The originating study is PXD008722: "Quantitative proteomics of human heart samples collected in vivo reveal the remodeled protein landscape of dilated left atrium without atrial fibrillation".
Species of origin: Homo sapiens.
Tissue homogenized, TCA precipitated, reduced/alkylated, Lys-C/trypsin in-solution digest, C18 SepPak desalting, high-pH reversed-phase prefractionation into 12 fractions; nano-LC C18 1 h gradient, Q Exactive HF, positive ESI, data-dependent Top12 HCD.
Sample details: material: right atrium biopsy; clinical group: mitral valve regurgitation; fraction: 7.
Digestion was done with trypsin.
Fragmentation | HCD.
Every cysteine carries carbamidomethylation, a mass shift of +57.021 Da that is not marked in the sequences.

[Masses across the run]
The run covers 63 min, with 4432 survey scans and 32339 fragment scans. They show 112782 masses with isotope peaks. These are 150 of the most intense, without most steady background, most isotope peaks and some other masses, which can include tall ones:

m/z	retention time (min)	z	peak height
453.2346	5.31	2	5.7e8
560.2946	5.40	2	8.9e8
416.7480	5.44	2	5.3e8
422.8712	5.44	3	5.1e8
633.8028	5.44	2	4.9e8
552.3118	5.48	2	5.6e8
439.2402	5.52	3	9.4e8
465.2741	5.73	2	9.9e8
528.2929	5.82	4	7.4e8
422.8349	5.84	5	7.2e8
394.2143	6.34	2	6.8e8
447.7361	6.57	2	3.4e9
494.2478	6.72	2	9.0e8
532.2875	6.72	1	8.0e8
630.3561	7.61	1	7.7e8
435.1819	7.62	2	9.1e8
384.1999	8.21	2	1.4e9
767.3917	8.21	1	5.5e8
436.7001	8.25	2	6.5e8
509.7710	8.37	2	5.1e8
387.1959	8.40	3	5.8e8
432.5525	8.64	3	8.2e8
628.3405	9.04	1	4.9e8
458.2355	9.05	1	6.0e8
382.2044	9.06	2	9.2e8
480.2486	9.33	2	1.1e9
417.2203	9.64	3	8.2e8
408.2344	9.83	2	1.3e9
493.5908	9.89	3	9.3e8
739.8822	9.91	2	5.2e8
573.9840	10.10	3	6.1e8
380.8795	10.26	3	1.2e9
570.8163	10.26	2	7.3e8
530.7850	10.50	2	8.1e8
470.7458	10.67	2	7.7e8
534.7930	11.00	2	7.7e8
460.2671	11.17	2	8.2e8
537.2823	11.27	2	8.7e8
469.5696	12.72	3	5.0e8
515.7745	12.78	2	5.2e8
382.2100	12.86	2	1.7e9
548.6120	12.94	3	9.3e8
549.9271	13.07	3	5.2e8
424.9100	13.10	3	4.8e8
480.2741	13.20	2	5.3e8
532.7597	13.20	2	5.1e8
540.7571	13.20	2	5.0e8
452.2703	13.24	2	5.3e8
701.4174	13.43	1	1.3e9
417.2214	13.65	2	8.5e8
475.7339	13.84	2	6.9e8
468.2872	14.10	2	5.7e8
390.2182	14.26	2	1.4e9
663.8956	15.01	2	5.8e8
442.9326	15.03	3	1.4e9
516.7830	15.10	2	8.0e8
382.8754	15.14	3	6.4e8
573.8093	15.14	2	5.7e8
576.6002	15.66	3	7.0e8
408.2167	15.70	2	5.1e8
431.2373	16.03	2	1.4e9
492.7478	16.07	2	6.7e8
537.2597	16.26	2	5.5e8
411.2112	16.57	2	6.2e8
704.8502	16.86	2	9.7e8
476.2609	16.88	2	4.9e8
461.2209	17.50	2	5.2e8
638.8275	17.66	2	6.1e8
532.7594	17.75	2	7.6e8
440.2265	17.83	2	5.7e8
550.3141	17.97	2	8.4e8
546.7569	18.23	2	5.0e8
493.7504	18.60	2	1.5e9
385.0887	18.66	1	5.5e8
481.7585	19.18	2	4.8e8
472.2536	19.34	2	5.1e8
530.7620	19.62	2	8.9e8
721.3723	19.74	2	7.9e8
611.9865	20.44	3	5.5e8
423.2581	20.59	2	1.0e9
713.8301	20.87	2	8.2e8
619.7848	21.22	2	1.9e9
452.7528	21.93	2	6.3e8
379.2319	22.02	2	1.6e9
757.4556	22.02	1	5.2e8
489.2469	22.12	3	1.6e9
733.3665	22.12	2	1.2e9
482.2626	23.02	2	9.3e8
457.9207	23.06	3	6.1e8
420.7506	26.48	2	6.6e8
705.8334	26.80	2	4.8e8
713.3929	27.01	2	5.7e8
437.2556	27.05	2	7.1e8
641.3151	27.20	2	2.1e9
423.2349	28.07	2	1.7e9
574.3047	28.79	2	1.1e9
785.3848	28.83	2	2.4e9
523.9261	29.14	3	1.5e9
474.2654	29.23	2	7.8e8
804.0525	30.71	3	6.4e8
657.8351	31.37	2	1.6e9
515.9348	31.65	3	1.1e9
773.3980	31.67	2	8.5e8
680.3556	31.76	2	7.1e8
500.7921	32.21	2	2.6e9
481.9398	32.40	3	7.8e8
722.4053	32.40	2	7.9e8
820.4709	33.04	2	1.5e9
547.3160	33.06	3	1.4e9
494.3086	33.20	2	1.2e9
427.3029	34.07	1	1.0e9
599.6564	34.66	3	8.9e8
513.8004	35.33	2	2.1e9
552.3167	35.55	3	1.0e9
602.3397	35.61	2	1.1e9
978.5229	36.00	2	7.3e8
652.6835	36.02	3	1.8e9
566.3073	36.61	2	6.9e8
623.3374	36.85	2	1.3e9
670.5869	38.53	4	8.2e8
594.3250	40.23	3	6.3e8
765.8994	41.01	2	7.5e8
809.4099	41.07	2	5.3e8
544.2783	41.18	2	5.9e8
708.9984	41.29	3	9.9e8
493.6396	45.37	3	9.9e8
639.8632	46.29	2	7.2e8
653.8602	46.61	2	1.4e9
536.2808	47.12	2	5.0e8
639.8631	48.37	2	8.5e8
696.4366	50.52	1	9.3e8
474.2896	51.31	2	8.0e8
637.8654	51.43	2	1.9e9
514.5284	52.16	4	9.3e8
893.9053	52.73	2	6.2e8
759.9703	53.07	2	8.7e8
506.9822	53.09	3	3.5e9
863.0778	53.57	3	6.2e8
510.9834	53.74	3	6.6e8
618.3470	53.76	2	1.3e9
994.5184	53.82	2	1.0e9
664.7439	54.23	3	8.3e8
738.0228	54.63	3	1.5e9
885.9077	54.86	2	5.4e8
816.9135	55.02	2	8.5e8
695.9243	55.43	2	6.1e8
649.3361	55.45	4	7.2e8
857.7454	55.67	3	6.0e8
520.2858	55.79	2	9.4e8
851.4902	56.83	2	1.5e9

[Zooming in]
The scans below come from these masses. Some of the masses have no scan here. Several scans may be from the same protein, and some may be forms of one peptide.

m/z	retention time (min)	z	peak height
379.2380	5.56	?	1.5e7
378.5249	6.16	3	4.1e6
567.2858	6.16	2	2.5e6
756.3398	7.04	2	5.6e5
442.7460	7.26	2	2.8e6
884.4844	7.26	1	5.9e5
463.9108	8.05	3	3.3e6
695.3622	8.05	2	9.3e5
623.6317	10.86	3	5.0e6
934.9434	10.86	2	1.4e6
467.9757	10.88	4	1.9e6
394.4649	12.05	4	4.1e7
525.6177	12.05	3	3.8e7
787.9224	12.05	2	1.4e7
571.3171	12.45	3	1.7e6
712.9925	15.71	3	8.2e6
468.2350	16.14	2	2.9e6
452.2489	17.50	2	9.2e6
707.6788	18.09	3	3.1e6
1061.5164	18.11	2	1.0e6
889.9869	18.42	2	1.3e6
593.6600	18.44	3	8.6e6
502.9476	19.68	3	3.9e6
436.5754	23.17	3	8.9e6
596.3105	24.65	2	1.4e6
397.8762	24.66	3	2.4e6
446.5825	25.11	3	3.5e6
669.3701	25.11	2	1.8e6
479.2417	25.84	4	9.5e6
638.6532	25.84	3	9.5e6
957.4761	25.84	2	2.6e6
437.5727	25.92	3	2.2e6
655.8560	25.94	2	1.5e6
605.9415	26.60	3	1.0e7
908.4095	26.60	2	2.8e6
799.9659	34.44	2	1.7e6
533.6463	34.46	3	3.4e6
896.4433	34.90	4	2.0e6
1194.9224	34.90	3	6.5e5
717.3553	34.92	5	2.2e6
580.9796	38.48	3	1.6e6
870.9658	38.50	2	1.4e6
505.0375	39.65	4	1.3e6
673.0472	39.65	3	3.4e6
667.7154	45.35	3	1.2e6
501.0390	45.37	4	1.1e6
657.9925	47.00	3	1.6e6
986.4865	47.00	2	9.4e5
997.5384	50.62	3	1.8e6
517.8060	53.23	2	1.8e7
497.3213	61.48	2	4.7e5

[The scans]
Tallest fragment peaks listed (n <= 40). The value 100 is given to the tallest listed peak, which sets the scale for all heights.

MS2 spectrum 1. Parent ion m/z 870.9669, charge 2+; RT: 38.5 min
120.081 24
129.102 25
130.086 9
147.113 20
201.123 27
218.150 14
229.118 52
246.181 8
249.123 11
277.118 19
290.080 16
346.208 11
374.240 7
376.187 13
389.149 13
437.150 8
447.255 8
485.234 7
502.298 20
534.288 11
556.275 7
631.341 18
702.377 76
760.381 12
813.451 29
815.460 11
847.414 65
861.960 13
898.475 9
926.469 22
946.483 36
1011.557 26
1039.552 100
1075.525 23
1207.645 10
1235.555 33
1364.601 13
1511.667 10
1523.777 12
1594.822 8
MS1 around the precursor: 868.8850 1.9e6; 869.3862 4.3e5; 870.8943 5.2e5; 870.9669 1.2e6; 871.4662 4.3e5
ID: DGRGALQ(deam)NIIPASTGAAK
Confidence: tentative, 55%
Other candidates: DGRGALQN(deam)IIPASTGAAK [speculative, 30%]; something unlisted [speculative, 15%]
Positional isomers that this scan does not fully resolve.
Source protein: Glyceraldehyde-3-phosphate dehydrogenase (GAPDH, P04406)
Peak assignments (first sequence): b10 at 1039.55 | y8 at 702.38 | y17++ at 813.45 | y2-NH3 at 201.12 | a10 at 1011.56 | y1-H2O at 129.10 | b9 at 926.47 | y1 at 147.11 | y2 at 218.15 | precursor-H2O++ at 861.96 | b16 at 1523.78 | y6 at 534.29 | y9 at 815.46 | y4 at 346.21 | b12 at 1207.65 | a9 at 898.48 | y1-NH3 at 130.09 | b17 at 1594.82 | y5 at 447.26 | internal PASTGA at 485.23

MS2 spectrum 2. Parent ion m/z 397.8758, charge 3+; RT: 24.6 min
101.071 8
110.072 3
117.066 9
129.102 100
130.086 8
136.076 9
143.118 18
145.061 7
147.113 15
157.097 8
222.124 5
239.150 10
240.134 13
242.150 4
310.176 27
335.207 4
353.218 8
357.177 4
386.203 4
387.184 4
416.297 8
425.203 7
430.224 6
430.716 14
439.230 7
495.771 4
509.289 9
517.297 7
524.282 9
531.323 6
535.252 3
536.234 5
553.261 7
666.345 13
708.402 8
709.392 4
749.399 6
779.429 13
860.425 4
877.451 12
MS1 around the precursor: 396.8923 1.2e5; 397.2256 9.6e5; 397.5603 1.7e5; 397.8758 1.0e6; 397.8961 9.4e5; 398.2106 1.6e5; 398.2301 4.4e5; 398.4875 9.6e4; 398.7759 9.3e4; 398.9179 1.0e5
ID: GSGIQW(diox)DLRK
Confidence: good, 90%
Source protein: NADH dehydrogenase [ubiquinone] iron-sulfur protein 2, mitochondrial (NDUFS2, O75306)
Peak assignments: y1-H2O at 129.10 | y1 at 147.11 | y6-NH3++ at 430.72 | y6 at 877.45 | y8++ at 524.28 | a2 at 117.07 | y1-NH3 at 130.09 | y3 at 416.30 | Imm-Q at 101.07 | y6++ at 439.23 | b2 at 145.06 | y6-H2O++ at 430.22 | y5 at 749.40 | y4 at 531.32 | y7++ at 495.77 | y6-NH3 at 860.43 | internal SGIQ at 386.20

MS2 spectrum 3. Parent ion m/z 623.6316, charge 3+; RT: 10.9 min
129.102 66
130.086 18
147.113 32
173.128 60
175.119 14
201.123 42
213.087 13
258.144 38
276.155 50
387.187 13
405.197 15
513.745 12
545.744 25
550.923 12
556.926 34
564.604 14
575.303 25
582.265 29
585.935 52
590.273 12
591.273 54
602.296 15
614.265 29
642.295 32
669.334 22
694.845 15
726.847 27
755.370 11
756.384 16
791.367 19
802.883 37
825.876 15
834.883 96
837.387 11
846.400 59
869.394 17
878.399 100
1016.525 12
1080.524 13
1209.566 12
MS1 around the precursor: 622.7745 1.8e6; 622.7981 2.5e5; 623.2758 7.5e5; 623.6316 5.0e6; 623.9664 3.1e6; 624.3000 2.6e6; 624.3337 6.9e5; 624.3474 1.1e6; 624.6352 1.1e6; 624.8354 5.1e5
ID: LSSEDKETM(ox)EKAVEEK
Confidence: firm, 99%
Source protein: Endoplasmic reticulum chaperone BiP (HSPA5, P11021)
Peak assignments: y15++ at 878.40 | y14++ at 834.88 | y1-H2O at 129.10 | a2 at 173.13 | y15-CH4SO++ at 846.40 | y15+++ at 585.94 | y2 at 276.16 | b2 at 201.12 | y2-H2O at 258.14 | y14-CH4SO++ at 802.88 | y14+++ at 556.93 | y1 at 147.11 | y12++ at 726.85 | y5 at 575.30 | y11++ at 669.33 | y13++ at 791.37 | y1-NH3 at 130.09 | y15-H2O++ at 869.39 | precursor-CH4SO+++ at 602.30 | y3 at 405.20 | y12-CH4SO++ at 694.85 | y14-H2O++ at 825.88 | y9 at 1080.52 | y3-H2O at 387.19 | y9-CH4SO at 1016.53 | y10 at 1209.57

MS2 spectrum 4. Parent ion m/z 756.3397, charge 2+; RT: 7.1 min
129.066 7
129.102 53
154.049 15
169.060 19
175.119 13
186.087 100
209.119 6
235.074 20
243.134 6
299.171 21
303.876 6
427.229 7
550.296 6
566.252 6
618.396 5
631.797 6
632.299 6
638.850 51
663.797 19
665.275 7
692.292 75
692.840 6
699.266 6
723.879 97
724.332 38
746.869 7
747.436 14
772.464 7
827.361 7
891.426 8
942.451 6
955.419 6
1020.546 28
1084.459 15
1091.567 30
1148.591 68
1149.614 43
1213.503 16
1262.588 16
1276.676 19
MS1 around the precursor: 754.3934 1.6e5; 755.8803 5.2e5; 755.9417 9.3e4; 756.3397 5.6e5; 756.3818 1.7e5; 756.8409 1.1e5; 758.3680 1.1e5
ID: GQIEEQKEM(ox)M(ox)EK
Confidence: firm, 99%
Source protein: Pre-mRNA-processing factor 6 (PRPF6, O94906)
Peak assignments: b2 at 186.09 | y1-H2O at 129.10 | b3 at 299.17 | b2-NH3 at 169.06 | y10++ at 663.80 | y9 at 1213.50 | y10-CH4SO at 1262.59 | y8 at 1084.46 | y7-CH4SO at 891.43 | y6 at 827.36 | y7 at 955.42 | b8 at 942.45 | y10-CH4SO++ isotope at 632.30 | y10-CH4SO++ at 631.80 | y5 at 699.27

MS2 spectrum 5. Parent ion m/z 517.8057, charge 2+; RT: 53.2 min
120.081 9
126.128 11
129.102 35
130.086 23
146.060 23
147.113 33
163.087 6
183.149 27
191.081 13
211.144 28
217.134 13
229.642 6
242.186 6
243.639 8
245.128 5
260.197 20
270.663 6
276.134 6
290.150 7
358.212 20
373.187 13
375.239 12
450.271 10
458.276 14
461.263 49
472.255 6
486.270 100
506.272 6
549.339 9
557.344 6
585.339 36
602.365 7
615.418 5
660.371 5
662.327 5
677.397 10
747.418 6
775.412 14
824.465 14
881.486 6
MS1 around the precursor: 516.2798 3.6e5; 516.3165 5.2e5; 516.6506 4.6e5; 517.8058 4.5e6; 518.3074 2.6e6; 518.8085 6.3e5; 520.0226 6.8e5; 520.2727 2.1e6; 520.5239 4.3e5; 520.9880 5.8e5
ID: REKLM(ox)TIK
Confidence: speculative, 15%
Other candidates: LKDW(kyn)LISR [speculative, 10%]; something unlisted [fair, 75%]
More than one sequence is compatible with the scan.
Peak assignments (first sequence): y1-H2O at 129.10 | y1 at 147.11 | y1-NH3 at 130.09 | y2 at 260.20 | b6 at 775.41 | y6++ at 375.24 | y2-H2O at 242.19 | a6 at 747.42

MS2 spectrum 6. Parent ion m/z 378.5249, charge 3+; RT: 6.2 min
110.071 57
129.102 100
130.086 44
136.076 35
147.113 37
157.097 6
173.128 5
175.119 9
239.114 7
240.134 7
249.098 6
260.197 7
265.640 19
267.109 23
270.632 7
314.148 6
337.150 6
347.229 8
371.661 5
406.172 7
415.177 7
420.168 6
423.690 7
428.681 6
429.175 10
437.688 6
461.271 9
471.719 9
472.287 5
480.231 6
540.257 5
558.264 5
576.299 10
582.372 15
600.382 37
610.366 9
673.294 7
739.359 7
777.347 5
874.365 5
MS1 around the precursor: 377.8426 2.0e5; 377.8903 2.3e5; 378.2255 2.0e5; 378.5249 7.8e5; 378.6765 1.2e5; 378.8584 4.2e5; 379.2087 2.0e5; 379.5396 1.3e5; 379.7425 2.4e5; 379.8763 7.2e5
ID: HEKYDNSLK
Confidence: firm, 99%
Source protein: Glyceraldehyde-3-phosphate dehydrogenase (GAPDH, P04406)
Peak assignments: y1-H2O at 129.10 | Imm-H at 110.07 | y1-NH3 at 130.09 | y1 at 147.11 | Imm-Y at 136.08 | b2 at 267.11 | b7-NH3++ at 429.18 | y5 at 576.30 | y4 at 461.27 | y3 at 347.23 | b4-H2O++ at 270.63 | y2 at 260.20 | y6 at 739.36 | b5 at 673.29 | a2 at 239.11 | b7++ at 437.69 | b5++ at 337.15 | b7-H2O++ at 428.68 | b2-H2O at 249.10 | b7 at 874.37 | b4-H2O at 540.26 | b4 at 558.26

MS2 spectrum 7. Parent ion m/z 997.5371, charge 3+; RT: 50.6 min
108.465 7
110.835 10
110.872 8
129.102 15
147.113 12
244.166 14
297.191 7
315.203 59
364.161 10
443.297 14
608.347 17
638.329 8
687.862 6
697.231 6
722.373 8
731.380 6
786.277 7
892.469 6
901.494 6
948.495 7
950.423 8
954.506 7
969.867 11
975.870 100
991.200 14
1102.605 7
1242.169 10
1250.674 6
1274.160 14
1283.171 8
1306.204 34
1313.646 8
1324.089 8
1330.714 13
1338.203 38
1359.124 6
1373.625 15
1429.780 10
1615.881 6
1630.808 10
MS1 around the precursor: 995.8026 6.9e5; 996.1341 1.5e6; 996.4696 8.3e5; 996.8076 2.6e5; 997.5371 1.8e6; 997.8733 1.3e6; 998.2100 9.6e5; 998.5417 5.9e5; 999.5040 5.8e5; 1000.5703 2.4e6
ID: LTGM(ox)AFRVPTANVSVVDLTCRLEKPAK with an M+1 precursor
Confidence: good, 90%
Source protein: Glyceraldehyde-3-phosphate dehydrogenase (GAPDH, P04406)
Peak assignments: precursor-CH4SO+++ at 975.87 | y3 at 315.20 | b24++ at 1338.20 | y10++ at 608.35 | y1-H2O at 129.10 | precursor-H2O+++ at 991.20 | a3 at 244.17 | y4 at 443.30 | b23++ at 1274.16 | y11 at 1330.71 | y1 at 147.11 | y22-NH3++ at 1242.17 | y12 at 1429.78 | b14-H2O++ at 722.37 | b12++ at 638.33 | y3-H2O at 297.19 | y9 at 1102.61 | b8 at 892.47 | b13++ at 687.86 | b14++ at 731.38 | y14 at 1615.88

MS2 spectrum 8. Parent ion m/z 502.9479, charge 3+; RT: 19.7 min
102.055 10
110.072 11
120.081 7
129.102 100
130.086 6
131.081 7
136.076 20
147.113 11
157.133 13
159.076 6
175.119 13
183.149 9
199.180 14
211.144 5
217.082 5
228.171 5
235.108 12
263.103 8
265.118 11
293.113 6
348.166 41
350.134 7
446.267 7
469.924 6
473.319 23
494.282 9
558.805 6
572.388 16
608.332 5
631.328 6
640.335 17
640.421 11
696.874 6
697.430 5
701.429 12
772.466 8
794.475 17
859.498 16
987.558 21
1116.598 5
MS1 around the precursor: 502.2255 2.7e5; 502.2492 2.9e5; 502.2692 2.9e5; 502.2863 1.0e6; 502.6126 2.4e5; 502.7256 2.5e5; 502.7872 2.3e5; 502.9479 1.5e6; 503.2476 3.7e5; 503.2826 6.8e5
ID: VKYEGASAEVGKLR
Confidence: firm, 99%
Source protein: Uveal autoantigen with coiled-coil domains and ankyrin repeats (UACA, Q9BZF9)
Peak assignments: y4 at 473.32 | y10 at 987.56 | Imm-Y at 136.08 | y12++ at 640.34 | y8 at 859.50 | y5 at 572.39 | y1 at 175.12 | y6 at 701.43 | Imm-E at 102.06 | y10++ at 494.28 | y7 at 772.47 | internal YEG at 350.13 | y12-H2O++ at 631.33 | y11++ at 558.81 | y13+++ at 469.92 | b2 at 228.17 | b2-NH3 at 211.14 | y11 at 1116.60

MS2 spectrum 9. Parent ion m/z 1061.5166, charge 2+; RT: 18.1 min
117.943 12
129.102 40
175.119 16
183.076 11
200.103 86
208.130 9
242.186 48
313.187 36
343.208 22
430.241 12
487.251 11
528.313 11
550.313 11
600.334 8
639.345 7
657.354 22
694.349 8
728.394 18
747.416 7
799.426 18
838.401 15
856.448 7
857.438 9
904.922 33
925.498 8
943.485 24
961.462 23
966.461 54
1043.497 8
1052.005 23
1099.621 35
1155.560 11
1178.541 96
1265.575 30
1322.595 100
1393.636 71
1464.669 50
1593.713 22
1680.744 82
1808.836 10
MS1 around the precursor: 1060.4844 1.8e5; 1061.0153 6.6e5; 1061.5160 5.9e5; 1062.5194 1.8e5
ID: AQLKSEAAGSPDQGSTYSPAR with an M+1 precursor
Confidence: firm, 99%
Source protein: Chloride channel CLIC-like protein 1 (CLCC1, Q96S66)
Peak assignments: y13 at 1322.60 | y11 at 1178.54 | b2 at 200.10 | y17 at 1680.74 | y14 at 1393.64 | y9 at 966.46 | y15 at 1464.67 | internal LK at 242.19 | b3 at 313.19 | y18++ at 904.92 | y12 at 1265.58 | b10 at 943.49 | y19++ at 961.46 | precursor-H2O++ at 1052.01 | y16 at 1593.71 | y3 at 343.21 | b6 at 657.35 | b8 at 799.43 | b7 at 728.39 | y1 at 175.12 | y8 at 838.40 | y4 at 430.24 | b12 at 1155.56 | b5 at 528.31 | b2-NH3 at 183.08 | y18 at 1808.84 | y6 at 694.35 | b6-H2O at 639.35 | b9 at 856.45

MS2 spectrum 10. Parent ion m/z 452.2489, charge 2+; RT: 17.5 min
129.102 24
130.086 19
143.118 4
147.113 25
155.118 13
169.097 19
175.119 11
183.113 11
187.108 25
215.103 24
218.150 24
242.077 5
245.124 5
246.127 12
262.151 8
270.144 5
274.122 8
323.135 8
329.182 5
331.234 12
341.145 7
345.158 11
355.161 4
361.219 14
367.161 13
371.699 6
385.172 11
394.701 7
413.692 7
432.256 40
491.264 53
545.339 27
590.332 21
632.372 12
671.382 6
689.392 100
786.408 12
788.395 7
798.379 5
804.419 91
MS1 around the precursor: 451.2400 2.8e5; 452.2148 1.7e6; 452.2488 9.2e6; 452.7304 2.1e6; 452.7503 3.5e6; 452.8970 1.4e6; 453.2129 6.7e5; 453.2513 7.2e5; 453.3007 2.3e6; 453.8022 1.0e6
ID: VN(deam)GSLAVSR
Confidence: firm, 99%
Source protein: Protein phosphatase 1A (PPM1A, P35813) (or a close relative)
Peak assignments: y7 at 689.39 | y8 at 804.42 | y4 at 432.26 | y5 at 545.34 | a2 at 187.11 | b2 at 215.10 | y3 at 361.22 | y6 at 632.37 | y8-H2O at 786.41 | y1 at 175.12 | y2 at 262.15 | b4-H2O at 341.15 | y7-H2O at 671.38 | y2-NH3 at 245.12 | internal GSLA at 329.18

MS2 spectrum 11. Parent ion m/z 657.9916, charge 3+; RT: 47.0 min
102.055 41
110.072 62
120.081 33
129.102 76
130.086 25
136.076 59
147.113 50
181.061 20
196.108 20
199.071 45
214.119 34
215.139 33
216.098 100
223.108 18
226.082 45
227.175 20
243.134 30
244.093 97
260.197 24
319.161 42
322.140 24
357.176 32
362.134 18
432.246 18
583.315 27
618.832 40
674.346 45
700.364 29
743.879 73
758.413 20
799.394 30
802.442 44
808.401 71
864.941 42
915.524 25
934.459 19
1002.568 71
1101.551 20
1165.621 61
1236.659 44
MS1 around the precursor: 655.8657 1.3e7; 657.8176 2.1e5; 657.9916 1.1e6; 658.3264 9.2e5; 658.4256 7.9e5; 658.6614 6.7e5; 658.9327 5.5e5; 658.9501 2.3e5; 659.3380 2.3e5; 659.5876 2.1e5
ID: NELESYAYSLKNQIGDK
Confidence: firm, 99%
Source protein: Endoplasmic reticulum chaperone BiP (HSPA5, P11021)
Peak assignments: a2 at 216.10 | b2 at 244.09 | y1-H2O at 129.10 | y13++ at 743.88 | y14++ at 808.40 | y10 at 1165.62 | Imm-Y at 136.08 | y1 at 147.11 | b2-H2O at 226.08 | y6 at 674.35 | y11 at 1236.66 | y7 at 802.44 | y3 at 319.16 | y15++ at 864.94 | Imm-E at 102.06 | y11++ at 618.83 | internal EL-CO at 215.14 | b3 at 357.18 | internal EL at 243.13 | y14-H2O++ at 799.39 | y12++ at 700.36 | y10++ at 583.32 | y1-NH3 at 130.09 | y8 at 915.52 | internal SYA at 322.14 | y4 at 432.25

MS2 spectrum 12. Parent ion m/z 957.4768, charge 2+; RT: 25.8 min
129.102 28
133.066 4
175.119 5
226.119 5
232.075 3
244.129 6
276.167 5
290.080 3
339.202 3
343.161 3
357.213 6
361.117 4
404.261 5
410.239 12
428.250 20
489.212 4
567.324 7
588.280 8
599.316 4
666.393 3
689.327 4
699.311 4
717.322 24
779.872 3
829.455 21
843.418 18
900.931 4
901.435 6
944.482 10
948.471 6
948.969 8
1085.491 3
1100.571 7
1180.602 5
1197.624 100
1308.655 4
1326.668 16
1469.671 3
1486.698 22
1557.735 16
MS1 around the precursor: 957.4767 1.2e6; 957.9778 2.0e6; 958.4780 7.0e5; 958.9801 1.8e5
ID: LDKACEPGVDYVYKTR
Confidence: firm, 99%
Source protein: Complement C3 (C3, P01024)
Peak assignments: y10 at 1197.62 | b6 at 717.32 | y12 at 1486.70 | y6 at 829.46 | b4 at 428.25 | y14++ at 843.42 | y11 at 1326.67 | y13 at 1557.74 | b4-H2O at 410.24 | y7 at 944.48 | precursor-NH3++ at 948.97 | b5 at 588.28 | y4 at 567.32 | y9 at 1100.57 | precursor-H2O++ at 948.47 | b3 at 357.21 | y15++ isotope at 901.44 | internal DK at 244.13 | y1 at 175.12 | y10-NH3 at 1180.60 | y2 at 276.17 | y3 at 404.26 | internal ACE at 361.12 | internal KACE at 489.21 | y15++ at 900.93 | a6 at 689.33 | y10++ at 599.32 | b6-H2O at 699.31 | y11-H2O at 1308.66 | b10 at 1085.49 | internal AC at 232.08 | y5 at 666.39 | b3-H2O at 339.20 | internal CE at 290.08 | y12-NH3 at 1469.67

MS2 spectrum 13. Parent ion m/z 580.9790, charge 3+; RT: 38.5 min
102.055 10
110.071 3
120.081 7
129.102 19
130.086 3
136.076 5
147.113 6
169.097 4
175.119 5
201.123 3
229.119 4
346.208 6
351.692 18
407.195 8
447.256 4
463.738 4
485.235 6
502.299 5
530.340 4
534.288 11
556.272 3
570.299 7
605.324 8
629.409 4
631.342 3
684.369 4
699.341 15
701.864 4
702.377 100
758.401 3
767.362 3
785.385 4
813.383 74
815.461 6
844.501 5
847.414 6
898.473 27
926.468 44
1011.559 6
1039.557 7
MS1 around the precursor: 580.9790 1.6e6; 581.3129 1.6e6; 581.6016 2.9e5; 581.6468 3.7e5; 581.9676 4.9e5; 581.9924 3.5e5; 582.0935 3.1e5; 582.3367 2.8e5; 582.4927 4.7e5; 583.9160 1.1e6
ID: DGRGALQ(deam)NIIPASTGAAK
Confidence: good, 95%
Source protein: Glyceraldehyde-3-phosphate dehydrogenase (GAPDH, P04406)
Peak assignments: y8 at 702.38 | b8 at 813.38 | b9 at 926.47 | a9 at 898.47 | y1-H2O at 129.10 | y8++ at 351.69 | b7 at 699.34 | y6 at 534.29 | b8++ at 407.20 | y7 at 605.32 | b10 at 1039.56 | b6 at 570.30 | y9 at 815.46 | y4 at 346.21 | internal PASTGA at 485.24 | y1 at 147.11 | a10 at 1011.56 | y8-H2O at 684.37 | internal PA at 169.10 | a8 at 785.39 | y5 at 447.26 | b9++ at 463.74 | y1-NH3 at 130.09 | y2-NH3 at 201.12

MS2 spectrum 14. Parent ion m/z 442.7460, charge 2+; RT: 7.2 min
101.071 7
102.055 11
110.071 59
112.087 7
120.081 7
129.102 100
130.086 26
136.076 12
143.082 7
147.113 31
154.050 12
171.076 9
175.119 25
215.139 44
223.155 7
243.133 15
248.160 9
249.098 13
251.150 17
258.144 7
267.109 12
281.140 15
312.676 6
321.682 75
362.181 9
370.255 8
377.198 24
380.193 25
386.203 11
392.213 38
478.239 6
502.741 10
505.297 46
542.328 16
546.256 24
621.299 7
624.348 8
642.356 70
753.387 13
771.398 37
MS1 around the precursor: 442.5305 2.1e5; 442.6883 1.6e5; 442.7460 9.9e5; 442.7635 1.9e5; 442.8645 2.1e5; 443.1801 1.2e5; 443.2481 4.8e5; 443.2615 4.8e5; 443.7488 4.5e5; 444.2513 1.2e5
ID: IEHLGSTK
Confidence: firm, 99%
Source protein: Tensin-2 (TNS2, Q63HR2)
Peak assignments: y1-H2O at 129.10 | y6++ at 321.68 | y6 at 642.36 | Imm-H at 110.07 | y5 at 505.30 | a2 at 215.14 | y4 at 392.21 | y7 at 771.40 | y1 at 147.11 | y1-NH3 at 130.09 | b3 at 380.19 | y7-H2O++ at 377.20 | internal HL at 251.15 | b2 at 243.13 | internal EH-H2O at 249.10 | y7-H2O at 753.39 | internal EH at 267.11 | Imm-E at 102.06 | y7++ at 386.20 | y2 at 248.16 | b3-H2O at 362.18 | y6-H2O at 624.35 | internal HL-CO at 223.16 | internal LGS at 258.14 | y6-H2O++ at 312.68

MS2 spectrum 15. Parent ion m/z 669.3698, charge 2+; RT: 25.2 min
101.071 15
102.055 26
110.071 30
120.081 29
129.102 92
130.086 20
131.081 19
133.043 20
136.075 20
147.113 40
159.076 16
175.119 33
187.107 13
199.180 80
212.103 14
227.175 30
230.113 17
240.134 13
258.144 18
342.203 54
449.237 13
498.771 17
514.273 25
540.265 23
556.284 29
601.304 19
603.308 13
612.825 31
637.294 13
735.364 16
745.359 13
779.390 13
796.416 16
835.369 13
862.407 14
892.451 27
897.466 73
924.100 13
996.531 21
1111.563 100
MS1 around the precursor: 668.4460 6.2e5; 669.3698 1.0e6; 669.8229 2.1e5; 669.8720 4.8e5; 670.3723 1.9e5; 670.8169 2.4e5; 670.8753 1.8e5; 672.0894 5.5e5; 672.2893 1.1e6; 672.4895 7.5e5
ID: LLDVTQKYTEK
Confidence: firm, 99%
Source protein: Uveal autoantigen with coiled-coil domains and ankyrin repeats (UACA, Q9BZF9)
Peak assignments: y9 at 1111.56 | y1-H2O at 129.10 | a2 at 199.18 | y7 at 897.47 | b3 at 342.20 | y1 at 147.11 | y10++ at 612.83 | b2 at 227.18 | y9++ at 556.28 | Imm-E at 102.06 | y4 at 540.27 | y8 at 996.53 | Imm-Y at 136.08 | y1-NH3 at 130.09 | y2-H2O at 258.14 | y8++ at 498.77 | internal TQ at 230.11 | y6 at 796.42 | Imm-Q at 101.07 | internal TQ-H2O at 212.10 | y7++ at 449.24 | y6-NH3 at 779.39

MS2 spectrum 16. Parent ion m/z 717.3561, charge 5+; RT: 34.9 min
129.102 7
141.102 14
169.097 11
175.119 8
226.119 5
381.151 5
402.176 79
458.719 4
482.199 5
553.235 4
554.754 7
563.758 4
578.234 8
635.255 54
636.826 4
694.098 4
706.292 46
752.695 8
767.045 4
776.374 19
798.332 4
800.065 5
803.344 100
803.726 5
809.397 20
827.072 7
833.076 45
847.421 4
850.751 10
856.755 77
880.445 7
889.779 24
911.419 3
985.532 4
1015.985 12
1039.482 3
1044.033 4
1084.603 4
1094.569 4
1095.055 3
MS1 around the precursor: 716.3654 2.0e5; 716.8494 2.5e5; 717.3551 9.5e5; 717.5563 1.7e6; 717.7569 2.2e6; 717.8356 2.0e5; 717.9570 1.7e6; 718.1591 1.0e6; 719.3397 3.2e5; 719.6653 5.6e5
ID: GADHTASASLQSVAGTEPGRHPQAVAAVLPAGGCGER
Confidence: firm, 99%
Source protein: D-ribitol-5-phosphate cytidylyltransferase (CRPPA, A4D126)
Peak assignments: y8 at 803.34 | y8++ at 402.18 | b27+++ at 856.76 | y6 at 635.26 | y7 at 706.29 | b26+++ at 833.08 | b28+++ at 889.78 | b25+++ at 809.40 | b24+++ at 776.37 | internal PA-CO at 141.10 | b21++ at 1015.99 | internal PA at 169.10 | y5 at 578.23 | b23+++ at 752.70 | y1 at 175.12 | b12-H2O++ at 554.75 | b5 at 482.20 | b4 at 381.15 | internal PQ at 226.12 | b12++ at 563.76 | y9++ at 458.72 | b9 at 798.33 | b6 at 553.24 | b11 at 1039.48 | b10 at 911.42

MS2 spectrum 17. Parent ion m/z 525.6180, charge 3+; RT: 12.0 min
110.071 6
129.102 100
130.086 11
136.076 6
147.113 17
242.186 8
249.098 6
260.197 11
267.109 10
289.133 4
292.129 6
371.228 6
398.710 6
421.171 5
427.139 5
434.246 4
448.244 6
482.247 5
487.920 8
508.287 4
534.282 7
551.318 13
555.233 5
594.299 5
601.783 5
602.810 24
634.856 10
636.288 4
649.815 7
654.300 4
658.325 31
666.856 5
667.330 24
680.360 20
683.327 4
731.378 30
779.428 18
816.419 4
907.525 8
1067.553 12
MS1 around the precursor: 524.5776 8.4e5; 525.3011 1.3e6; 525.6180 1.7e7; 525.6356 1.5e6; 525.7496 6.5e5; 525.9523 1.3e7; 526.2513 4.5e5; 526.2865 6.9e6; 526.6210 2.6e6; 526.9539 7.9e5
ID: LKEHCKVEYQIK
Confidence: firm, 99%
Source protein: Carboxymethylenebutenolidase homolog (CMBL, Q96DG6)
Peak assignments: y1-H2O at 129.10 | b10++ at 658.33 | y11++ at 731.38 | y9++ at 602.81 | y10++ at 667.33 | y5 at 680.36 | y6 at 779.43 | y1 at 147.11 | y4 at 551.32 | y8 at 1067.55 | y1-NH3 at 130.09 | y2 at 260.20 | internal EH at 267.11 | b2 at 242.19 | y11+++ at 487.92 | y7 at 907.53 | y8++ at 534.28 | b10-NH3++ at 649.82 | b3 at 371.23 | Imm-Y at 136.08 | internal YQ at 292.13 | b6++ at 398.71 | internal EH-H2O at 249.10 | Imm-H at 110.07 | b7++ at 448.24 | b9++ at 594.30 | internal EHC at 427.14 | internal EYQ at 421.17 | internal KEHC at 555.23 | b4 at 508.29 | internal CK at 289.13

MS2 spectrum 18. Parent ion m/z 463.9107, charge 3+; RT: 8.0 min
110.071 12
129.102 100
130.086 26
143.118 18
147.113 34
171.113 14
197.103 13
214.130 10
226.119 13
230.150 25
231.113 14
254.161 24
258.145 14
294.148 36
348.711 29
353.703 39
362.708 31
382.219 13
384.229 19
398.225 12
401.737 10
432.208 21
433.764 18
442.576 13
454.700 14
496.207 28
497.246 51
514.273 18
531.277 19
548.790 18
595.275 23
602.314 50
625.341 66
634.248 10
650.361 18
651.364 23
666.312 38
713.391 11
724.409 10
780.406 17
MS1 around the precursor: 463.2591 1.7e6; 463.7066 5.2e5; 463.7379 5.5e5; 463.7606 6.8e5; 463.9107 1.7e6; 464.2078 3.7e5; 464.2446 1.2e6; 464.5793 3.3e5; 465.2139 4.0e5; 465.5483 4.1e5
ID: RPQDKVAVSDM(ox)K
Confidence: firm, 99%
Source protein: Cytoplasmic aconitate hydratase (ACO1, P21399)
Peak assignments: y1-H2O at 129.10 | b5 at 625.34 | b4 at 497.25 | y6-CH4SO at 602.31 | b6-H2O++ at 353.70 | y6 at 666.31 | y2 at 294.15 | y1 at 147.11 | b6++ at 362.71 | y4 at 496.21 | y1-NH3 at 130.09 | y2-CH4SO at 230.15 | b2 at 254.16 | y5 at 595.28 | y4-CH4SO at 432.21 | y5-CH4SO at 531.28 | internal VA-CO at 143.12 | b10++ at 548.79 | internal AVS at 258.15 | internal VA at 171.11 | precursor-CH4SO+++ at 442.58 | internal PQ at 226.12 | b3 at 382.22 | b7++ at 398.23 | b6 at 724.41

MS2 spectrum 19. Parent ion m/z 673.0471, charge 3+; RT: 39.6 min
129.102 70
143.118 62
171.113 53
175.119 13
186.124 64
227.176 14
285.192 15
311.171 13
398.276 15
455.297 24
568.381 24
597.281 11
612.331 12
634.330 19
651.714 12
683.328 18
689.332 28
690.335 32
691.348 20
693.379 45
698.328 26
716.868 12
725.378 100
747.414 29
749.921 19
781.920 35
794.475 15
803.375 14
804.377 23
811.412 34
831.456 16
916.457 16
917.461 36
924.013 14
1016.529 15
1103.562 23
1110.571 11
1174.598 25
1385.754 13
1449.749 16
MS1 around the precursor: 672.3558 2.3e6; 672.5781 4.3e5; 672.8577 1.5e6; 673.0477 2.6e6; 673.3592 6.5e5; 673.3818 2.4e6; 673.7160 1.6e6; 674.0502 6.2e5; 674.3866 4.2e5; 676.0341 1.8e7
ID: AVGKVIPELNGKLTGM(ox)AFR
Confidence: firm, 99%
Source protein: Glyceraldehyde-3-phosphate dehydrogenase (GAPDH, P04406)
Peak assignments: y13++ at 725.38 | internal GK at 186.12 | a2 at 143.12 | b2 at 171.11 | y13-CH4SO++ at 693.38 | y14++ at 781.92 | y7 at 811.41 | y7-CH4SO at 747.41 | y6 at 698.33 | b5 at 455.30 | b6 at 568.38 | y6-CH4SO at 634.33 | y14-CH4SO++ at 749.92 | y15++ at 831.46 | y13 at 1449.75 | internal GKVI at 398.28 | internal VGK at 285.19 | b8 at 794.48 | y17++ at 924.01 | y13-CH4SO at 1385.75 | y1 at 175.12 | precursor-CH4SO+++ at 651.71 | y13-NH3++ at 716.87 | y11++ at 612.33 | y5 at 597.28 | y10 at 1110.57

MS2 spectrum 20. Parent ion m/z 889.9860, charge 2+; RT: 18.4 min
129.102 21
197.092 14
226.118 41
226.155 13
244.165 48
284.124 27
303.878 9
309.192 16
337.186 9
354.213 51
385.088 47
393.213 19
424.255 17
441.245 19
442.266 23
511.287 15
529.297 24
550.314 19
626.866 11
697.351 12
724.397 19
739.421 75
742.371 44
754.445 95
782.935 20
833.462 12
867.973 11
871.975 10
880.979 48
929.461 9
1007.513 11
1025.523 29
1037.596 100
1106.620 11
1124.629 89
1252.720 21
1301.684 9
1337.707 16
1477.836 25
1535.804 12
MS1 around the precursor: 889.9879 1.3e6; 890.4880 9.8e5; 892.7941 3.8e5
ID: (ac)-ATSPQKSPSVPKSPTPK
Confidence: firm, 99%
Source protein: Alpha-parvin (PARVA, Q9NVD7)
Peak assignments: y10 at 1037.60 | y7 at 754.45 | y11 at 1124.63 | y14++ at 739.42 | internal PQK at 354.21 | precursor-H2O++ at 880.98 | y2 at 244.17 | b7 at 742.37 | internal PQ at 226.12 | b10 at 1025.52 | b3-H2O at 284.12 | y14 at 1477.84 | y5 at 529.30 | y4 at 442.27 | y12 at 1252.72 | y1-H2O at 129.10 | y15++ at 782.94 | internal SPQK at 441.25 | y4-H2O at 424.26 | b13 at 1337.71 | y5-H2O at 511.29 | b2-H2O at 197.09 | y2-H2O at 226.16 | b15 at 1535.80 | y16++ at 833.46 | y11-H2O at 1106.62 | y12++ at 626.87 | b10-H2O at 1007.51

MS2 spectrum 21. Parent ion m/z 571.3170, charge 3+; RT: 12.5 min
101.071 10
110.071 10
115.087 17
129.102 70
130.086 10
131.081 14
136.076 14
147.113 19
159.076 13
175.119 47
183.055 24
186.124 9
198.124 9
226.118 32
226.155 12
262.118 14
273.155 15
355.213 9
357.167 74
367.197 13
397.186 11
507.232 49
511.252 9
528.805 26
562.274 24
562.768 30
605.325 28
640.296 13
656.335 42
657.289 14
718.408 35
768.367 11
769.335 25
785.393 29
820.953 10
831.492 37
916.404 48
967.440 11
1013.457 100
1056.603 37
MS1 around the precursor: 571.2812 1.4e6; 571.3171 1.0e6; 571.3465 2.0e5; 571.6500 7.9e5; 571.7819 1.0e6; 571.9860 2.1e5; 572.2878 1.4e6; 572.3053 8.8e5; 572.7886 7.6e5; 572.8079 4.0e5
ID: ASGKSPQPQLLSNKEK
Confidence: good, 90%
Source protein: Leucine--tRNA ligase, mitochondrial (LARS2, Q15031)
Peak assignments: y1-H2O at 129.10 | b7 at 656.34 | y9 at 1056.60 | y7 at 831.49 | y6 at 718.41 | y5 at 605.33 | y9++ at 528.81 | y1 at 147.11 | internal SGK at 273.16 | a2 at 131.08 | b2 at 159.08 | y15++ at 820.95 | y1-NH3 at 130.09 | Imm-Q at 101.07 | b6-NH3 at 511.25

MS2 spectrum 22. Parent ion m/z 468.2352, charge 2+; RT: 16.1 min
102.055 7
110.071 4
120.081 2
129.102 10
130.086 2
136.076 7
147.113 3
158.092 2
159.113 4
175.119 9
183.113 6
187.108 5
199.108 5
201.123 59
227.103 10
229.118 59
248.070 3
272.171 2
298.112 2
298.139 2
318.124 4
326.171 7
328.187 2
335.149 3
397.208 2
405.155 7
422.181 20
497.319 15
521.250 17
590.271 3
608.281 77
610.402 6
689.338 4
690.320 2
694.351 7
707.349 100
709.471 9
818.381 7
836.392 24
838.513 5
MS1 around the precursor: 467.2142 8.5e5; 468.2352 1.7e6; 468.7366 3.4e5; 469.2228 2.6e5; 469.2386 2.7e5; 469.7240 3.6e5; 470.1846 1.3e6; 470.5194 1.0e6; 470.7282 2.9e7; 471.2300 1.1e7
ID: VEVSVSCR
Confidence: firm, 99%
Source protein: Copine-8 (CPNE8, Q86YQ8)
Peak assignments: y6 at 707.35 | y5 at 608.28 | a2 at 201.12 | b2 at 229.12 | y7 at 836.39 | y3 at 422.18 | y4 at 521.25 | y1 at 175.12 | y7-H2O at 818.38 | Imm-E at 102.06 | y3-NH3 at 405.16 | internal VS at 187.11 | internal VS-CO at 159.11 | y6-H2O at 689.34 | y2-NH3 at 318.12 | y2 at 335.15 | y5-H2O at 590.27 | internal SC at 248.07 | b3 at 328.19 | b4-H2O at 397.21 | y6-NH3 at 690.32 | y1-NH3 at 158.09

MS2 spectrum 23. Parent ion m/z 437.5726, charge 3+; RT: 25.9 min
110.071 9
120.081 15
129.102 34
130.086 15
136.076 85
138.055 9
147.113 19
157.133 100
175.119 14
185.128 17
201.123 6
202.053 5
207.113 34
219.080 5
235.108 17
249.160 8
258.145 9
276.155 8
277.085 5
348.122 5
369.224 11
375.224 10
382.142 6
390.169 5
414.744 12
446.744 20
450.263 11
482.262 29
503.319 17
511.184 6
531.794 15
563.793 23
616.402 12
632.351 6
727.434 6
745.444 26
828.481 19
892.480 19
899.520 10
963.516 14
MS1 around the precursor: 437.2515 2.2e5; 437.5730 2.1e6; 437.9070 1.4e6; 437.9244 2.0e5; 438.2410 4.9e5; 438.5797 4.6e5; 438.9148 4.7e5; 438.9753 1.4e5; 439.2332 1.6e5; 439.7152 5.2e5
ID: ALYAM(ox)EIKVEK
Confidence: firm, 99%
Source protein: Palmdelphin (PALMD, Q9NP74)
Peak assignments: a2 at 157.13 | Imm-Y at 136.08 | y1-H2O at 129.10 | internal YA-CO at 207.11 | y8++ at 482.26 | y6 at 745.44 | y9++ at 563.79 | y7++ at 446.74 | y7-CH4SO at 828.48 | y7 at 892.48 | y1 at 147.11 | b2 at 185.13 | internal YA at 235.11 | y4 at 503.32 | y9-CH4SO++ at 531.79 | y1-NH3 at 130.09 | y8 at 963.52 | y5 at 616.40 | y7-CH4SO++ at 414.74 | y8-CH4SO++ at 450.26 | y3 at 375.22 | y8-CH4SO at 899.52 | y2-H2O at 258.15 | y2 at 276.16 | internal YAM(ox)E at 511.18 | y6-H2O at 727.43 | internal YAM(ox) at 382.14 | internal M(ox)EI at 390.17 | internal AM(ox) at 219.08 | internal AM(ox)E at 348.12 | internal M(ox)E at 277.09

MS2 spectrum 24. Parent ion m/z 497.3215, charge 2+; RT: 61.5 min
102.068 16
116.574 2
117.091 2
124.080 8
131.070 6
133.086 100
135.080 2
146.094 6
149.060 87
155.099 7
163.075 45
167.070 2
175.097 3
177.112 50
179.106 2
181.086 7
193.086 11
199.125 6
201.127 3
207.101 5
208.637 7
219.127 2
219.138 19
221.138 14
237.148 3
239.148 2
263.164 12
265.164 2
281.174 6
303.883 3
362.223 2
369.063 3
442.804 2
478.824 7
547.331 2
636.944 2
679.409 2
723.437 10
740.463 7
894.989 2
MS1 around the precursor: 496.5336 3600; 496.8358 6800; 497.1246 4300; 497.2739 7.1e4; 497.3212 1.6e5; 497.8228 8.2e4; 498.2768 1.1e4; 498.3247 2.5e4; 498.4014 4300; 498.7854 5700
ID: unidentified

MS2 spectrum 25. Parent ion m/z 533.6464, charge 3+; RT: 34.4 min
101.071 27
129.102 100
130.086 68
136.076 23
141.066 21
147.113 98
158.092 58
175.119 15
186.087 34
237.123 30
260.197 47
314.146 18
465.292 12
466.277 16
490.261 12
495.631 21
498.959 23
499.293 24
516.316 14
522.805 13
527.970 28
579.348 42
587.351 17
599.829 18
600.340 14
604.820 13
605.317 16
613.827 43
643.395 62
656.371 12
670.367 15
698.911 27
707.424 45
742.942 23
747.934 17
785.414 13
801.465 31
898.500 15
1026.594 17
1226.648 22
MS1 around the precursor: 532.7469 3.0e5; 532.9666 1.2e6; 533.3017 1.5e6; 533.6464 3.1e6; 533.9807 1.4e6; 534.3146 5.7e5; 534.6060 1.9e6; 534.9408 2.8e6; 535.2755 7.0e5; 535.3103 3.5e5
ID: NAQKIDREISAILK
Confidence: firm, 99%
Source protein: Carboxymethylenebutenolidase homolog (CMBL, Q96DG6)
Peak assignments: y1-H2O at 129.10 | y1 at 147.11 | y1-NH3 at 130.09 | y11++ at 643.40 | a2 at 158.09 | y2 at 260.20 | y12++ at 707.42 | b11++ at 613.83 | y10++ at 579.35 | b2 at 186.09 | precursor-NH3+++ at 527.97 | y12-NH3++ at 698.91 | Imm-Q at 101.07 | y13++ at 742.94 | b11 at 1226.65 | y13+++ at 495.63 | b3 at 314.15 | y9-H2O at 1026.59 | b11-NH3++ at 605.32 | b12++ at 670.37 | b11-H2O++ at 604.82 | y9++ at 522.81 | y8++ at 465.29

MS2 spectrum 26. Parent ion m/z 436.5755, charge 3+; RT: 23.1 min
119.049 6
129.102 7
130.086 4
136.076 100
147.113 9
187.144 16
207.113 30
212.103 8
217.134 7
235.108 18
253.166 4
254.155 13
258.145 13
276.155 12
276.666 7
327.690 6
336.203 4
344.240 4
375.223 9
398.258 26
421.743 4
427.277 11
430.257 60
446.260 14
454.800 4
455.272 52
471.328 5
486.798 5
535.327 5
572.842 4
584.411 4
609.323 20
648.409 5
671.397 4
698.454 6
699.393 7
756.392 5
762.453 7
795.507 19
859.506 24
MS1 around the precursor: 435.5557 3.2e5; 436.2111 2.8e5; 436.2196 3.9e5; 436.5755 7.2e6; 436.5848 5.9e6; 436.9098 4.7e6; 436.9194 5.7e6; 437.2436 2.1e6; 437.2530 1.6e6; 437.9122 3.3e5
ID: LRGQPFYAVEK
Confidence: firm, 99%
Source protein: Lipoma-preferred partner (LPP, Q93052)
Peak assignments: Imm-Y at 136.08 | b4 at 455.27 | internal YA-CO at 207.11 | y5 at 609.32 | internal YA at 235.11 | y4 at 446.26 | y2-H2O at 258.15 | y2 at 276.16 | a4 at 427.28 | y1 at 147.11 | y3 at 375.22 | y1-H2O at 129.10 | b6 at 699.39 | b5++ at 276.67 | y6 at 756.39 | a6 at 671.40 | y1-NH3 at 130.09 | b2-NH3 at 253.17

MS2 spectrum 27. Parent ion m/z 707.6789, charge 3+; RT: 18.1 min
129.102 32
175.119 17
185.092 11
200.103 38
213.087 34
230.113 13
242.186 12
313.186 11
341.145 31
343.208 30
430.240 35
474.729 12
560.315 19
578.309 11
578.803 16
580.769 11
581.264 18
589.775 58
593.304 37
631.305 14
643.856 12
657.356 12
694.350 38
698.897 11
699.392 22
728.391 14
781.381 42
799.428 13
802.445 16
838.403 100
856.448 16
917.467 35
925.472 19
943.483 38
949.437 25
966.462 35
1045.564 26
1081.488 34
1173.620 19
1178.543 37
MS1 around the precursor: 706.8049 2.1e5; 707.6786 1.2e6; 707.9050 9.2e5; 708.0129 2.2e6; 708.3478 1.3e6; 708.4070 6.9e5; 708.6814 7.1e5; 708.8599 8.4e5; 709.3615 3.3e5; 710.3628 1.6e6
ID: AQLKSEAAGSPDQGSTYSPAR
Confidence: firm, 99%
Source protein: Chloride channel CLIC-like protein 1 (CLCC1, Q96S66)
Peak assignments: y8 at 838.40 | y11++ at 589.78 | y7 at 781.38 | y6 at 694.35 | b2 at 200.10 | b10 at 943.48 | y5 at 593.30 | y11 at 1178.54 | y9 at 966.46 | y4 at 430.24 | y10 at 1081.49 | internal PD at 213.09 | internal PDQ at 341.15 | y3 at 343.21 | y9-NH3 at 949.44 | b10-H2O at 925.47 | y11-NH3++ at 581.26 | y1 at 175.12 | b9 at 856.45 | b7 at 728.39 | b8 at 799.43 | y9-H2O++ at 474.73 | b6 at 657.36 | internal LK at 242.19 | internal SP at 185.09 | y11-H2O++ at 580.77 | b3 at 313.19

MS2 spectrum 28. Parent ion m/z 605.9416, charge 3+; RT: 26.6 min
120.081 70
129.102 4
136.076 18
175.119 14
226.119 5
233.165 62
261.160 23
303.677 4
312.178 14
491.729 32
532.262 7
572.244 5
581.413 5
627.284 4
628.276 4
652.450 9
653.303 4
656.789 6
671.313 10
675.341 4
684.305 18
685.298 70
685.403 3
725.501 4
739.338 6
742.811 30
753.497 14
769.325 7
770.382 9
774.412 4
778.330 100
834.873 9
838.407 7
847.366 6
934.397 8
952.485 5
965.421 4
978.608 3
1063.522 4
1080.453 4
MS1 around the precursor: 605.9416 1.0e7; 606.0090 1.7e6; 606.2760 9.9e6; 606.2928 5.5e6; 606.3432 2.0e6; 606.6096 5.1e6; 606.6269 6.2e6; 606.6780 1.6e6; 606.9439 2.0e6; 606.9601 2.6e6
ID: FLADGGSADTCDQFRR
Confidence: firm, 99%
Source protein: Ankyrin repeat domain-containing protein 2 (ANKRD2, Q9GZV1)
Peak assignments: y14++ at 778.33 | Imm-F at 120.08 | y12++ at 685.30 | a2 at 233.17 | y7++ at 491.73 | y13++ at 742.81 | b2 at 261.16 | y1 at 175.12 | y15++ at 834.87 | y14-H2O++ at 769.33 | y11++ at 656.79 | y8-NH3 at 1080.45 | y7-NH3 at 965.42 | y10++ at 628.28 | y4++ at 303.68
Likely interfering peptide: EAYHAVVLSYGAEDHR (3+), giving y2 at 312.18 | b5 at 572.24 | y5 at 627.28 | b6 at 671.31 | y6 at 684.31 | b7 at 770.38 | y7 at 847.37 | y8 at 934.40

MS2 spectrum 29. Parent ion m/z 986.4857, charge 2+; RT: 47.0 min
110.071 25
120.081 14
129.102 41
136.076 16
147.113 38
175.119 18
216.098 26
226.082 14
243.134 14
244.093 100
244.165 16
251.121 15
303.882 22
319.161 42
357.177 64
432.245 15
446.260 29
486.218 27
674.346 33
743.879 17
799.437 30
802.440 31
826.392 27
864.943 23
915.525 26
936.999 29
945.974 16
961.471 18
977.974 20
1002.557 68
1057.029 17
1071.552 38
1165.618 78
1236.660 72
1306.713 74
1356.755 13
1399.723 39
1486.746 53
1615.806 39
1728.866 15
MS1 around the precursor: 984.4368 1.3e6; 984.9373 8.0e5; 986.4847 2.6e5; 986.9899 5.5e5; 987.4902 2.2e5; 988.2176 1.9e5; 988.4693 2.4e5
The same neutral mass as scan 11, in a different charge state and at about the same time. Recurring here: that scan's y4, y6, y7, y8, y10, y11, y13++ and y15++.
ID: NELESYAYSLKNQIGDK
Confidence: firm, 99%
Source protein: Endoplasmic reticulum chaperone BiP (HSPA5, P11021)
Peak assignments: b2 at 244.09 | y10 at 1165.62 | y11 at 1236.66 | y9 at 1002.56 | b3 at 357.18 | y13 at 1486.75 | y3 at 319.16 | y1-H2O at 129.10 | y12 at 1399.72 | y14 at 1615.81 | y1 at 147.11 | y6 at 674.35 | y7 at 802.44 | b4 at 486.22 | a2 at 216.10 | y8 at 915.53 | y15++ at 864.94 | precursor-NH3++ at 977.97 | y13++ at 743.88 | Imm-Y at 136.08 | y4 at 432.25 | y15 at 1728.87 | internal EL at 243.13 | b2-H2O at 226.08

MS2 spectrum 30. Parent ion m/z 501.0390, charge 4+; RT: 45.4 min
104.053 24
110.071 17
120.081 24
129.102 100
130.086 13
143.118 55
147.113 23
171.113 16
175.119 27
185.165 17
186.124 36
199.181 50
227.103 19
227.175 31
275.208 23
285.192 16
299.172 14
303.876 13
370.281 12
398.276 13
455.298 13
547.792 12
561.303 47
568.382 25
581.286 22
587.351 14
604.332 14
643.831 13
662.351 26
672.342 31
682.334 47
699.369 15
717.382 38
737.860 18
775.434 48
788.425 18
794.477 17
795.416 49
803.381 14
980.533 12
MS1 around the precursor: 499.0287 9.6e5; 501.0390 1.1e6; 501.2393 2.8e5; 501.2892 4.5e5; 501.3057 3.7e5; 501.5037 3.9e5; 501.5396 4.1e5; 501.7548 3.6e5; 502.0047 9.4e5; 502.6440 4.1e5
Relative to scan 19, the neutral mass is about 15.99 Da lighter. Recurring here: scan 19's b2, b5, b6, b8 and y1. Shifted by that mass, divided by the ion's charge: that scan's y5 to 581.29, y6 to 682.33, y7 to 795.42, y11++ to 604.33, y13++ to 717.38.
ID: AVGKVIPELNGKLTGMAFR
Confidence: firm, 99%
Source protein: Glyceraldehyde-3-phosphate dehydrogenase (GAPDH, P04406)
Peak assignments: a2 at 143.12 | y7 at 795.42 | y6 at 682.33 | y13++ at 717.38 | y1 at 175.12 | b6 at 568.38 | Imm-M at 104.05 | Imm-F at 120.08 | y5 at 581.29 | b8 at 794.48 | internal VGK at 285.19 | b2 at 171.11 | y11++ at 604.33 | b5 at 455.30 | internal GKVI at 398.28 | y9 at 980.53 | y10++ at 547.79

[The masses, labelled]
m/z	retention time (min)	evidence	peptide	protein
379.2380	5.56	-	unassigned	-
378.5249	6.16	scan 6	HEKYDNSLK	GAPDH
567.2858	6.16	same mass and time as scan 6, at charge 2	HEKYDNSLK	GAPDH
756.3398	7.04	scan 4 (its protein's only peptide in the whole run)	GQIEEQKEM(ox)M(ox)EK	PRPF6 (rests on one peptide)
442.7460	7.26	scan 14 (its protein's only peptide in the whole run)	IEHLGSTK	TNS2 (rests on one peptide)
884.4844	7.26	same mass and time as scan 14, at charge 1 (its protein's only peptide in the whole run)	IEHLGSTK	TNS2 (rests on one peptide)
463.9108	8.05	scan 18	RPQDKVAVSDM(ox)K	ACO1
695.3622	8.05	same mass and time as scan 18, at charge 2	RPQDKVAVSDM(ox)K	ACO1
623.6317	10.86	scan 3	LSSEDKETM(ox)EKAVEEK	HSPA5
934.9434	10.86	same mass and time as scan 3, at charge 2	LSSEDKETM(ox)EKAVEEK	HSPA5
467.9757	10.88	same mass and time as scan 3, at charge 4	LSSEDKETM(ox)EKAVEEK	HSPA5
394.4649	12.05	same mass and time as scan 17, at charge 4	LKEHCKVEYQIK	CMBL
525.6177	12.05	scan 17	LKEHCKVEYQIK	CMBL
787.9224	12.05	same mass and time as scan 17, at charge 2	LKEHCKVEYQIK	CMBL
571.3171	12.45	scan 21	ASGKSPQPQLLSNKEK	LARS2
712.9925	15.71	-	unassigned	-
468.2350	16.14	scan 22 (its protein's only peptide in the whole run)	VEVSVSCR	CPNE8 (rests on one peptide)
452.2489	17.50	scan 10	VN(deam)GSLAVSR	PPM1A (or a close relative)
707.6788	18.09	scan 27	AQLKSEAAGSPDQGSTYSPAR	CLCC1
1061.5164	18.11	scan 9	AQLKSEAAGSPDQGSTYSPAR with an M+1 precursor	CLCC1
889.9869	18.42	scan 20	(ac)-ATSPQKSPSVPKSPTPK	PARVA
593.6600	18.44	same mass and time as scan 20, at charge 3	(ac)-ATSPQKSPSVPKSPTPK	PARVA
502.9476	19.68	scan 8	VKYEGASAEVGKLR	UACA
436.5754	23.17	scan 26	LRGQPFYAVEK	LPP
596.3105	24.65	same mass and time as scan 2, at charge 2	GSGIQW(diox)DLRK	NDUFS2
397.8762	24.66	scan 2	GSGIQW(diox)DLRK	NDUFS2
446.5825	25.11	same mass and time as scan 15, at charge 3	LLDVTQKYTEK	UACA
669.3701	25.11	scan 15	LLDVTQKYTEK	UACA
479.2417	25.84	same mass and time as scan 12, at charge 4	LDKACEPGVDYVYKTR	C3
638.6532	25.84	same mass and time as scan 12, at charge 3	LDKACEPGVDYVYKTR	C3
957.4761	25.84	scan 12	LDKACEPGVDYVYKTR	C3
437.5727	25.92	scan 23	ALYAM(ox)EIKVEK	PALMD
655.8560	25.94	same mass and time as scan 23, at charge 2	ALYAM(ox)EIKVEK	PALMD
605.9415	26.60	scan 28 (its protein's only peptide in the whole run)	FLADGGSADTCDQFRR	ANKRD2 (rests on one peptide)
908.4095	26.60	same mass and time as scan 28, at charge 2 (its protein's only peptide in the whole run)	FLADGGSADTCDQFRR	ANKRD2 (rests on one peptide)
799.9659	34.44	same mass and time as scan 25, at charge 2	NAQKIDREISAILK	CMBL
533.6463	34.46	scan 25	NAQKIDREISAILK	CMBL
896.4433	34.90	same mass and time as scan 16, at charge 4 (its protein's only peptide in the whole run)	GADHTASASLQSVAGTEPGRHPQAVAAVLPAGGCGER	CRPPA (rests on one peptide)
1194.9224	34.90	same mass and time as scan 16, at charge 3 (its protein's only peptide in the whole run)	GADHTASASLQSVAGTEPGRHPQAVAAVLPAGGCGER	CRPPA (rests on one peptide)
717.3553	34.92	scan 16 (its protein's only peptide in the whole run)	GADHTASASLQSVAGTEPGRHPQAVAAVLPAGGCGER	CRPPA (rests on one peptide)
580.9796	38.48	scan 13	DGRGALQ(deam)NIIPASTGAAK	GAPDH
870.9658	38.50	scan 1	DGRGALQ(deam)NIIPASTGAAK (site uncertain)	GAPDH
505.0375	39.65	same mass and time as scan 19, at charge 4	AVGKVIPELNGKLTGM(ox)AFR	GAPDH
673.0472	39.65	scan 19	AVGKVIPELNGKLTGM(ox)AFR	GAPDH
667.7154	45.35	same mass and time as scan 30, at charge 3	AVGKVIPELNGKLTGMAFR	GAPDH
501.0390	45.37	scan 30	AVGKVIPELNGKLTGMAFR	GAPDH
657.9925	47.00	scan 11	NELESYAYSLKNQIGDK	HSPA5
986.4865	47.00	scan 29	NELESYAYSLKNQIGDK	HSPA5
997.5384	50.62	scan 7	LTGM(ox)AFRVPTANVSVVDLTCRLEKPAK with an M+1 precursor	GAPDH
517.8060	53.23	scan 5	REKLM(ox)TIK (only a guess)	-
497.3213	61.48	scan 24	unassigned	-

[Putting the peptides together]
- Scans 1, 6, 7, 13, 19 and 30: 4 peptides of Glyceraldehyde-3-phosphate dehydrogenase (GAPDH, P04406). These scans cover residues 137-145 and 198-254 of its 335 residues.
- Scans 3, 11 and 29: 2 peptides of Endoplasmic reticulum chaperone BiP (HSPA5, P11021). These scans cover residues 563-579 and 586-601 of its 654 residues.
- Scans 8 and 15: 2 peptides of Uveal autoantigen with coiled-coil domains and ankyrin repeats (UACA, Q9BZF9). These scans cover residues 551-564 and 768-778 of its 1416 residues.
- Scans 17 and 25: 2 peptides of Carboxymethylenebutenolidase homolog (CMBL, Q96DG6). These scans cover residues 102-115 and 194-205 of its 245 residues.